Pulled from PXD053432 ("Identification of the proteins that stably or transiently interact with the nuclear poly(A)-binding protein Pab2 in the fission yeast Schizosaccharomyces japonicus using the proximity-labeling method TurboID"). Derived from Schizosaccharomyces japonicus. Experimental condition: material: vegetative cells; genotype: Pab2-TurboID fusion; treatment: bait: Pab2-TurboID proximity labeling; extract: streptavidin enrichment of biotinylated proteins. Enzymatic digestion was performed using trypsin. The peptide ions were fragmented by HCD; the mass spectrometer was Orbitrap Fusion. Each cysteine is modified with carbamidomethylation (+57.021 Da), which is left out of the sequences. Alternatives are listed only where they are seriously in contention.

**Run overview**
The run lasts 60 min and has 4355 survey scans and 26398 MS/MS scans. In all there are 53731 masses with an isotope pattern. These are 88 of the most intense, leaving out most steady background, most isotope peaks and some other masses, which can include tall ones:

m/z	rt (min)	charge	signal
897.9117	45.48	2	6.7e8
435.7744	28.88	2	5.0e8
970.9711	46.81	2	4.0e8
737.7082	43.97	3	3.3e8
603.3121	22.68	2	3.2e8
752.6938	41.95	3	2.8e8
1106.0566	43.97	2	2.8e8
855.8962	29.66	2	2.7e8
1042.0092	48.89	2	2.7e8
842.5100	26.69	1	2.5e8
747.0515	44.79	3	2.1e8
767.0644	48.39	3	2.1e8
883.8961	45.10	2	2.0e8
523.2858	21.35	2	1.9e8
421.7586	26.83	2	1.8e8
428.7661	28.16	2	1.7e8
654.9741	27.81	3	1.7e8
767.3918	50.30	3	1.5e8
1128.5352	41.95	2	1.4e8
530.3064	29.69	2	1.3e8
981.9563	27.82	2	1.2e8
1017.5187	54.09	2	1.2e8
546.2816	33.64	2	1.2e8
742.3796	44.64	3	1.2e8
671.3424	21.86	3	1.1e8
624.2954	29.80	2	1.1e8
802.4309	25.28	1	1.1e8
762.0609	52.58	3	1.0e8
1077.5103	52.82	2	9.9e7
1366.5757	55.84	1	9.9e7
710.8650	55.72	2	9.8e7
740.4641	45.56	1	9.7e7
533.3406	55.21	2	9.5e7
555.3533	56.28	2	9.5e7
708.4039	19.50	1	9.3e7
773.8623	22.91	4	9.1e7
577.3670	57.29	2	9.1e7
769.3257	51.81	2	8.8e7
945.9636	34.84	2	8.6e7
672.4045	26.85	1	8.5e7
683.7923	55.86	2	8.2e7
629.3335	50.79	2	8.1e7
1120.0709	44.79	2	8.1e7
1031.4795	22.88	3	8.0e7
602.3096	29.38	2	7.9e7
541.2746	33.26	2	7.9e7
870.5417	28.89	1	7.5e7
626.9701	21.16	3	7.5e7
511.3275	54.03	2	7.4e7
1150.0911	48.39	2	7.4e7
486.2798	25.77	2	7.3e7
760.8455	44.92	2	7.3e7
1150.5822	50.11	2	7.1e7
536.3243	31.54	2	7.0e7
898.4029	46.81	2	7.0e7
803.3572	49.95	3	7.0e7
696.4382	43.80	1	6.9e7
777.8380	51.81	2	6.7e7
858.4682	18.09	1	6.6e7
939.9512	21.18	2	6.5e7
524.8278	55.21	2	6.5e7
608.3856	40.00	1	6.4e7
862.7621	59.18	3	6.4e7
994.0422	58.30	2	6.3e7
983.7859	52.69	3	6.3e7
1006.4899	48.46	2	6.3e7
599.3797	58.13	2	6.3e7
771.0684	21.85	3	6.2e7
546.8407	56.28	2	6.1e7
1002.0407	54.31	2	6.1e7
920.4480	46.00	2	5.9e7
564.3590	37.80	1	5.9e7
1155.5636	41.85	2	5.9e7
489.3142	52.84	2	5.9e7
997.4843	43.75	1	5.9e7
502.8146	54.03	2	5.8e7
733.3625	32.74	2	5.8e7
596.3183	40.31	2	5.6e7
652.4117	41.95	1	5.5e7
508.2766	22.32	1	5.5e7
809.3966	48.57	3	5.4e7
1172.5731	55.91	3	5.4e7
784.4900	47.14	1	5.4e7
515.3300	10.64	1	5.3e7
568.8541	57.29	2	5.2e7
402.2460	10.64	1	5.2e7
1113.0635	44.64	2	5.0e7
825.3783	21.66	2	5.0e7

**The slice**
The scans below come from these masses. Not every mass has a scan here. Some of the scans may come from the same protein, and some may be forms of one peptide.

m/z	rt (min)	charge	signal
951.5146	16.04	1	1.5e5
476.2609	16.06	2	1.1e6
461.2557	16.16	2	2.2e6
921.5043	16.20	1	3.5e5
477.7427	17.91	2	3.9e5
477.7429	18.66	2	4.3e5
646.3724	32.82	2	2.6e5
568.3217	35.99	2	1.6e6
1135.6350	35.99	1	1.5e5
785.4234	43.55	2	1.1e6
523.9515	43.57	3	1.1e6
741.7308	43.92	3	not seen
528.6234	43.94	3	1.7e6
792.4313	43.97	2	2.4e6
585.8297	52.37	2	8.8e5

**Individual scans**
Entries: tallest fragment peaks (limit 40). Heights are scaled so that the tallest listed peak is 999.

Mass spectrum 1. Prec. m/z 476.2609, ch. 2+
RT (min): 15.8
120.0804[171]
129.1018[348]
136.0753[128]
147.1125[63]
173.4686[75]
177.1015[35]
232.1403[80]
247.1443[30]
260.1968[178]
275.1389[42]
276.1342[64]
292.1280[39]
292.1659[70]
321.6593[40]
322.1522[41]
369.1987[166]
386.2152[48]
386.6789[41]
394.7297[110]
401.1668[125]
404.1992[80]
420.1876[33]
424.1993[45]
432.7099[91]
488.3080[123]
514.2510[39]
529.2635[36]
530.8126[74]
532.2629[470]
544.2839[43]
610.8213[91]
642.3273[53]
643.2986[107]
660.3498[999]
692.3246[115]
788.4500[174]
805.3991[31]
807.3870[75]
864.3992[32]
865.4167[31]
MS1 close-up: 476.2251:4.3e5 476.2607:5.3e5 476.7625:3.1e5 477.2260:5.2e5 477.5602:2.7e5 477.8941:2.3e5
Peptide: YKGDVEIK
Confidence in the match: 0.98
Assigned peaks:
ion	m/z
y1 +K	147.1125
y2 +I	260.1968
y4 +VE	488.3080
y6 +GD	660.3498
y7 +K	788.4500
y7^2	394.7297
b2 +YK	292.1659
b6	692.3246
y1-18	129.1018
y7-17^2	386.2152
b2-17	275.1389
internal-GDVE	401.1668
Y immonium	136.0753

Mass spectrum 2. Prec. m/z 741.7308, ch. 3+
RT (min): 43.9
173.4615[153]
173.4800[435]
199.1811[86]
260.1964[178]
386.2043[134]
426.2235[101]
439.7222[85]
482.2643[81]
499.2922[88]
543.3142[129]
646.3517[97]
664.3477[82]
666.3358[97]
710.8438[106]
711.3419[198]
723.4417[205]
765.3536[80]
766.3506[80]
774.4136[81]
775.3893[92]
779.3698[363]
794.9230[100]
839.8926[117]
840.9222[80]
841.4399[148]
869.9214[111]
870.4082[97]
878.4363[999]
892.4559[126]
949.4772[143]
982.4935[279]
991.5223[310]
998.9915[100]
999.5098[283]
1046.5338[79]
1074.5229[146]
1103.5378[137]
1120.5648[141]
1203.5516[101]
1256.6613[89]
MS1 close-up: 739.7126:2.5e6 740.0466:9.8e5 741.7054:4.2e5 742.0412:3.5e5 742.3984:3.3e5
Peptide: LIVDGHAITVFNERDPADIK
Confidence in the match: 0.85
Assigned peaks:
ion	m/z
y2 +IK	260.1964
y5 +PAD	543.3142
y14^2	794.9230
y17^2 +DGH	949.4772
y18^2 +V	998.9915
y18^3	666.3358
b15^2	840.9222
b18^2 +PAD	982.4935
y19-18^2	1046.5338
b14-18^2	774.4136
a2	199.1811

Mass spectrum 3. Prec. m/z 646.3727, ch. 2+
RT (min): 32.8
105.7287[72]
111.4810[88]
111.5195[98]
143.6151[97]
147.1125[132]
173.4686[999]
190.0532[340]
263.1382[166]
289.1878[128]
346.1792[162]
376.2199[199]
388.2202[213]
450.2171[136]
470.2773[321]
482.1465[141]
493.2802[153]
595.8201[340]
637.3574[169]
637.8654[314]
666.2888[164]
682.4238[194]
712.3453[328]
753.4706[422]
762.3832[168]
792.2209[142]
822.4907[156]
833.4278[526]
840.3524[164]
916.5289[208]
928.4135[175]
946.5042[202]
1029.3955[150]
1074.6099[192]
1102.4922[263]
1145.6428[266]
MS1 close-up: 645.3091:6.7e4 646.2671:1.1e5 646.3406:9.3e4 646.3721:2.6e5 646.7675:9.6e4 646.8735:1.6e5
Peptide: RVVDLVAYSAAK
Confidence in the match: 0.99
Assigned peaks:
ion	m/z
y1 +K	147.1125
y3 +AA	289.1878
y4 +S	376.2199
b4	470.2773
b6 +LV	682.4238
b7 +A	753.4706
b8 +Y	916.5289
b10 +SA	1074.6099
b11 +A	1145.6428
b9-18^2	493.2802
p-18^2	637.3574
p-17^2	637.8654

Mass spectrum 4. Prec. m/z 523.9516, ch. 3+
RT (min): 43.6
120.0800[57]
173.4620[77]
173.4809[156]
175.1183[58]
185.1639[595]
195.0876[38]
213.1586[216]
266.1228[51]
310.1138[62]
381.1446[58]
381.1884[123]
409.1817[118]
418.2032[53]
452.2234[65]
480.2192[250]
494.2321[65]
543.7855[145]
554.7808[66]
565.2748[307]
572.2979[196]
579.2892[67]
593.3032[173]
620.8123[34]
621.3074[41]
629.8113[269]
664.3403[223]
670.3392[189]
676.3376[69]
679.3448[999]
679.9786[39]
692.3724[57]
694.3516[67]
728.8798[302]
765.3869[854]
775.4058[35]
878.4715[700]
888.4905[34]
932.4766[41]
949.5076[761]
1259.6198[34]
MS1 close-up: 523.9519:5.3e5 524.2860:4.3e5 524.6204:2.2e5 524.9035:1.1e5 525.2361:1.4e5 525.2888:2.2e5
Peptide: LVVDGHAITVFNER
Confidence in the match: 0.99
Assigned peaks:
ion	m/z
y1 +R	175.1183
y3 +NE	418.2032
y4 +F	565.2748
y5 +V	664.3403
y6 +T	765.3869
y7 +I	878.4715
y8 +A	949.5076
y9^2 +H	543.7855
y10^2 +G	572.2979
y11^2 +D	629.8113
y12^2 +V	679.3448
y13^2 +V	728.8798
b2 +LV	213.1586
b7	692.3724
y8-17	932.4766
y12-18^2	670.3392
b9-18	888.4905
a2	185.1639
internal-GH	195.0876
internal-GHA	266.1228
internal-DGH	310.1138
internal-VDGH	409.1817
F immonium	120.0800

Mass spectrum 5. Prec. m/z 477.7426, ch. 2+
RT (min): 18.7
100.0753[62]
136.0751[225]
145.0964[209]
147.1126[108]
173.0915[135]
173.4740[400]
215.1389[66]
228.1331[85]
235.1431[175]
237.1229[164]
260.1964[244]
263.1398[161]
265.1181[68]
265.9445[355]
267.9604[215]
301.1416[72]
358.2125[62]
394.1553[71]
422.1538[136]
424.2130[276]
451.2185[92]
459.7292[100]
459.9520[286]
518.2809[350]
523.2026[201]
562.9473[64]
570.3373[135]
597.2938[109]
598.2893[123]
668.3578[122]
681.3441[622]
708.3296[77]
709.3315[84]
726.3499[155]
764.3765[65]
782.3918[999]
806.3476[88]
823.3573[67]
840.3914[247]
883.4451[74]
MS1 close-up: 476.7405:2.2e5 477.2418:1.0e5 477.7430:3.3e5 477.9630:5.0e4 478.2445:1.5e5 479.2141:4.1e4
Peptide: ATTYEEIK
Confidence in the match: 0.99
Assigned peaks:
ion	m/z
y1 +K	147.1126
y2 +I	260.1964
y4 +EE	518.2809
y5 +Y	681.3441
y6 +T	782.3918
y7 +T	883.4451
b2 +AT	173.0915
y6-18	764.3765
a2	145.0964
internal-TY-28	237.1229
internal-TY	265.1181
internal-YEE	422.1538
internal-TYEE	523.2026
Y immonium	136.0751

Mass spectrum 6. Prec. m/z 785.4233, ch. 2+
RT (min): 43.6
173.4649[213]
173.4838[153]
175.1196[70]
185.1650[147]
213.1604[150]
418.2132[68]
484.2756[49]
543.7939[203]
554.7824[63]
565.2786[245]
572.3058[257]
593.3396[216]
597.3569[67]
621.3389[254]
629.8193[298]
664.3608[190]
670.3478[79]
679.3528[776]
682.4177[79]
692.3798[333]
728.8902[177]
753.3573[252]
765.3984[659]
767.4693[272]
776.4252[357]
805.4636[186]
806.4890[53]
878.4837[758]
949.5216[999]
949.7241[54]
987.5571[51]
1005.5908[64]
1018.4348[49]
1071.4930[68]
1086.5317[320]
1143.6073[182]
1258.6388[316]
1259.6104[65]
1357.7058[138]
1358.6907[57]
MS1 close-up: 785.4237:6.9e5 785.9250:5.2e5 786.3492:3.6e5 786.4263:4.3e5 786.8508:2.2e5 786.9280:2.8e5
Same neutral mass as scan 4, in a different charge state and at about the same time. Recurring here: that scan's y6, y7, y8, y9^2, y10^2, y11^2, y12^2 and y13^2.
Peptide: LVVDGHAITVFNER
Confidence in the match: 0.99
Assigned peaks:
ion	m/z
y1 +R	175.1196
y3 +NE	418.2132
y4 +F	565.2786
y6 +TV	765.3984
y7 +I	878.4837
y8 +A	949.5216
y9^2 +H	543.7939
y10 +G	1143.6073
y10^2	572.3058
y11 +D	1258.6388
y11^2	629.8193
y12 +V	1357.7058
y12^2	679.3528
y13^2 +V	728.8902
b2 +LV	213.1604
b5 +VDG	484.2756
b6 +H	621.3389
b7 +A	692.3798
b8 +I	805.4636
b10 +TV	1005.5908
y12-18^2	670.3478
a2	185.1650
p-18^2	776.4252

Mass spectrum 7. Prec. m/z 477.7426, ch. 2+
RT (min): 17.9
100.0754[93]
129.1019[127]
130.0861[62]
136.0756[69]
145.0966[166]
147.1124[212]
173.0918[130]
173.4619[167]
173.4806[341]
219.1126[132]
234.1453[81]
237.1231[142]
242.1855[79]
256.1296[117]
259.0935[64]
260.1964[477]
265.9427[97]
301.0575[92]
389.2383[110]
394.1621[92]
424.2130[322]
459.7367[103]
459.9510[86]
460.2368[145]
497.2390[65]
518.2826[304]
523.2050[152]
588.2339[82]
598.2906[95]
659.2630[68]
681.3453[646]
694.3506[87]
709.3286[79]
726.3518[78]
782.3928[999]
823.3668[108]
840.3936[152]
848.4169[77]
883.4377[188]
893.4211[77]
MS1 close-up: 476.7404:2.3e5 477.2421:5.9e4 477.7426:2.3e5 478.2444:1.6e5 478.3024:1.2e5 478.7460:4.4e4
Same precursor as scan 5. Recurring here: scan 5's b2, y1, y2, y4, y5, y6 and y7.
Peptide: ATTYEEIK
Confidence in the match: 0.99
Assigned peaks:
ion	m/z
y1 +K	147.1124
y2 +I	260.1964
y3 +E	389.2383
y4 +E	518.2826
y5 +Y	681.3453
y6 +T	782.3928
y7 +T	883.4377
b2 +AT	173.0918
y1-18	129.1019
y1-17	130.0861
y2-18	242.1855
b3-18	256.1296
a2	145.0966
internal-EE	259.0935
internal-TYE	394.1621
internal-TYEE	523.2050
Y immonium	136.0756

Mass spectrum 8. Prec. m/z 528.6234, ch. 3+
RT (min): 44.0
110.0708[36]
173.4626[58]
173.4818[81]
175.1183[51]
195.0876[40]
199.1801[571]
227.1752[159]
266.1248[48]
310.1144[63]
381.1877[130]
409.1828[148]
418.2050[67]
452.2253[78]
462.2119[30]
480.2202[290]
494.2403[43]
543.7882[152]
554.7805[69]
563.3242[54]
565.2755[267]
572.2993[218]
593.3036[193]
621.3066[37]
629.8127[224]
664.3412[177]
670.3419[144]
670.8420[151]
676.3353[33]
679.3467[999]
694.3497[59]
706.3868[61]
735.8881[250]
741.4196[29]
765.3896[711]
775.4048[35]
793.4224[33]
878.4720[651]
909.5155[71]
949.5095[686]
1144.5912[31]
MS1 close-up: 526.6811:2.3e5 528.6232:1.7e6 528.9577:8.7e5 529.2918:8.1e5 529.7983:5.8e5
Peptide: LIVDGHAITVFNER
Confidence in the match: 0.99
Assigned peaks:
ion	m/z
y1 +R	175.1183
y3 +NE	418.2050
y4 +F	565.2755
y5 +V	664.3412
y6 +T	765.3896
y7 +I	878.4720
y8 +A	949.5095
y9^2 +H	543.7882
y10^2 +G	572.2993
y11^2 +D	629.8127
y12^2 +V	679.3467
y13^2 +I	735.8881
b2 +LI	227.1752
b7	706.3868
y12-18^2	670.3419
a2	199.1801
internal-GH	195.0876
internal-GHA	266.1248
internal-DGH	310.1144
internal-VDGH	409.1828
H immonium	110.0708
y12-18^2 M+1	670.8420

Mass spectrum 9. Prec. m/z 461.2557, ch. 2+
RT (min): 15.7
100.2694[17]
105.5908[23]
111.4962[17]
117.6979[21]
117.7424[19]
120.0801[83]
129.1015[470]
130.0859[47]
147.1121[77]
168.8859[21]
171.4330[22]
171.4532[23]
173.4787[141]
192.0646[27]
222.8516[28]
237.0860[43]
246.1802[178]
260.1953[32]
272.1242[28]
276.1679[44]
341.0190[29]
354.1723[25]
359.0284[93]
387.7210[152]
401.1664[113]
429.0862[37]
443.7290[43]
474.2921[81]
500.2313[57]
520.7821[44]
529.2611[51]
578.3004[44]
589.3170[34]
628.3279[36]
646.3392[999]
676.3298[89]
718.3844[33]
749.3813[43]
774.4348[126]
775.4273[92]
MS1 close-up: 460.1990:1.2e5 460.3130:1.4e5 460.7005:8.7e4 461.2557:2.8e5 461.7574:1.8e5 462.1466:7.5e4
Peptide: FKGDVEVK
Confidence in the match: 0.99
Assigned peaks:
ion	m/z
y1 +K	147.1121
y2 +V	246.1802
y4 +VE	474.2921
y5 +D	589.3170
y6 +G	646.3392
y7 +K	774.4348
y7^2	387.7210
b2 +FK	276.1679
b6	676.3298
y1-18	129.1015
y1-17	130.0859
y6-18	628.3279
internal-GDV	272.1242
internal-GDVE	401.1664
F immonium	120.0801

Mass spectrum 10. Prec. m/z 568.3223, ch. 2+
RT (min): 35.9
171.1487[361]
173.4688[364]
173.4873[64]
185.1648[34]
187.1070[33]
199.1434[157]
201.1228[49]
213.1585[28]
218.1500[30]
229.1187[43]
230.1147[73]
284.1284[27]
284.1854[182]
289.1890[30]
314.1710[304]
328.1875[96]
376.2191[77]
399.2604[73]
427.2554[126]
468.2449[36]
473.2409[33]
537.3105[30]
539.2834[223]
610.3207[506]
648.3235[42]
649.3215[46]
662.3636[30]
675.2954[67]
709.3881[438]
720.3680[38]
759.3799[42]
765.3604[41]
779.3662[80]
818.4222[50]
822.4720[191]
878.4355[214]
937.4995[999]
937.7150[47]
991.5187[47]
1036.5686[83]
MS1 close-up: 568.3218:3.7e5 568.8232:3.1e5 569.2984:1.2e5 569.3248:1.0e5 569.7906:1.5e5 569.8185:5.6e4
Compared with scan 3, the neutral mass is about 156.10 Da lighter. The peaks in common include that scan's y3 and y4. Moved by the same mass: that scan's b4 to 314.1710 (b3 here).
Peptide: VVDLVAYSAAK
Confidence in the match: 0.99
Assigned peaks:
ion	m/z
y2 +AK	218.1500
y3 +A	289.1890
y4 +S	376.2191
y5 +Y	539.2834
y6 +A	610.3207
y7 +V	709.3881
y8 +L	822.4720
y9 +D	937.4995
y10 +V	1036.5686
b2 +VV	199.1434
b3 +D	314.1710
b4 +L	427.2554
y2-17	201.1228
a2	171.1487
a4	399.2604
internal-LV-28	185.1648
internal-LV	213.1585
internal-DL	229.1187
internal-SAA	230.1147
internal-VDL	328.1875

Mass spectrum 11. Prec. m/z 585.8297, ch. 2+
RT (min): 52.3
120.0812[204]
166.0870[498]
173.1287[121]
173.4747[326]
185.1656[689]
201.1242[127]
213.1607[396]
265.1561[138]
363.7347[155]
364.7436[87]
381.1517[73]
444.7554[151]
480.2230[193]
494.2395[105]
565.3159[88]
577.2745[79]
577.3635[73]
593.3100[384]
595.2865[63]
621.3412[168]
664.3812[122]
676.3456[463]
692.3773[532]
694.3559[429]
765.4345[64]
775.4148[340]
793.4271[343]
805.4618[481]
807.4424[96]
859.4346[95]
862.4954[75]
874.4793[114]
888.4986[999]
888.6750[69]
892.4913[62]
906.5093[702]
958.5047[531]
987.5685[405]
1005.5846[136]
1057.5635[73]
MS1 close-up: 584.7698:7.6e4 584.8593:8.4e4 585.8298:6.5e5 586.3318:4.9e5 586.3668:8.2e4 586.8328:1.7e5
Against scan 6, the neutral mass is about 399.19 Da lighter. Recurring here: that scan's b2, b6, b7, b8 and b10. Shifted by that mass: that scan's y4 to 166.0870 (y1 here), y11 to 859.4346 (y8 here), y12 to 958.5047 (y9 here).
Peptide: LVVDGHAITVF
Confidence in the match: 0.99
Assigned peaks:
ion	m/z
y1 +F	166.0870
y2 +V	265.1561
y8	859.4346
y9 +V	958.5047
b2 +LV	213.1607
b6	621.3412
b7 +A	692.3773
b8 +I	805.4618
b9 +T	906.5093
b10 +V	1005.5846
b9-18	888.4986
b9-18^2	444.7554
b10-18	987.5685
a2	185.1656
a7	664.3812
internal-TV-28	173.1287
internal-TV	201.1242
internal-DGHA	381.1517
F immonium	120.0812

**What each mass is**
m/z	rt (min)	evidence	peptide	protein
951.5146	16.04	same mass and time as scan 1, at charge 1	YKGDVEIK	a variant or close relative of Glyceraldehyde-3-phosphate dehydrogenase (T0S0Y2)
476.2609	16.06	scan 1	YKGDVEIK	a variant or close relative of Glyceraldehyde-3-phosphate dehydrogenase (T0S0Y2)
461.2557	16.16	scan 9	FKGDVEVK	Glyceraldehyde-3-phosphate dehydrogenase (T0S0Y2)
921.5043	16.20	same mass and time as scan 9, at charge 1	FKGDVEVK	Glyceraldehyde-3-phosphate dehydrogenase (T0S0Y2)
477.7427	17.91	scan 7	ATTYEEIK	a variant or close relative of Glyceraldehyde-3-phosphate dehydrogenase (T0S0Y2)
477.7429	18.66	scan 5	ATTYEEIK	a variant or close relative of Glyceraldehyde-3-phosphate dehydrogenase (T0S0Y2)
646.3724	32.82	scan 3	RVVDLVAYSAAK	a variant or close relative of Glyceraldehyde-3-phosphate dehydrogenase (T0S0Y2)
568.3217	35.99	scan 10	VVDLVAYSAAK	a variant or close relative of Glyceraldehyde-3-phosphate dehydrogenase (T0S0Y2)
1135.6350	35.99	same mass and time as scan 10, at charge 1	VVDLVAYSAAK	a variant or close relative of Glyceraldehyde-3-phosphate dehydrogenase (T0S0Y2)
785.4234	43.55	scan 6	LVVDGHAITVFNER	a variant or close relative of Glyceraldehyde-3-phosphate dehydrogenase (T0S0Y2)
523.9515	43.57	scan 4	LVVDGHAITVFNER	a variant or close relative of Glyceraldehyde-3-phosphate dehydrogenase (T0S0Y2)
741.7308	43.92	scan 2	LIVDGHAITVFNERDPADIK	Glyceraldehyde-3-phosphate dehydrogenase (T0S0Y2)
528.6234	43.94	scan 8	LIVDGHAITVFNER	Glyceraldehyde-3-phosphate dehydrogenase (T0S0Y2)
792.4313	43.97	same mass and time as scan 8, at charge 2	LIVDGHAITVFNER	Glyceraldehyde-3-phosphate dehydrogenase (T0S0Y2)
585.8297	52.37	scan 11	LVVDGHAITVF	a variant or close relative of Glyceraldehyde-3-phosphate dehydrogenase (T0S0Y2)

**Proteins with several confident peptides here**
- Scans 1, 2, 3, 4, 5, 6, 7, 8, 9, 10 and 11: 9 peptides of Glyceraldehyde-3-phosphate dehydrogenase (SJAG_06622, T0S0Y2) or of its close relatives.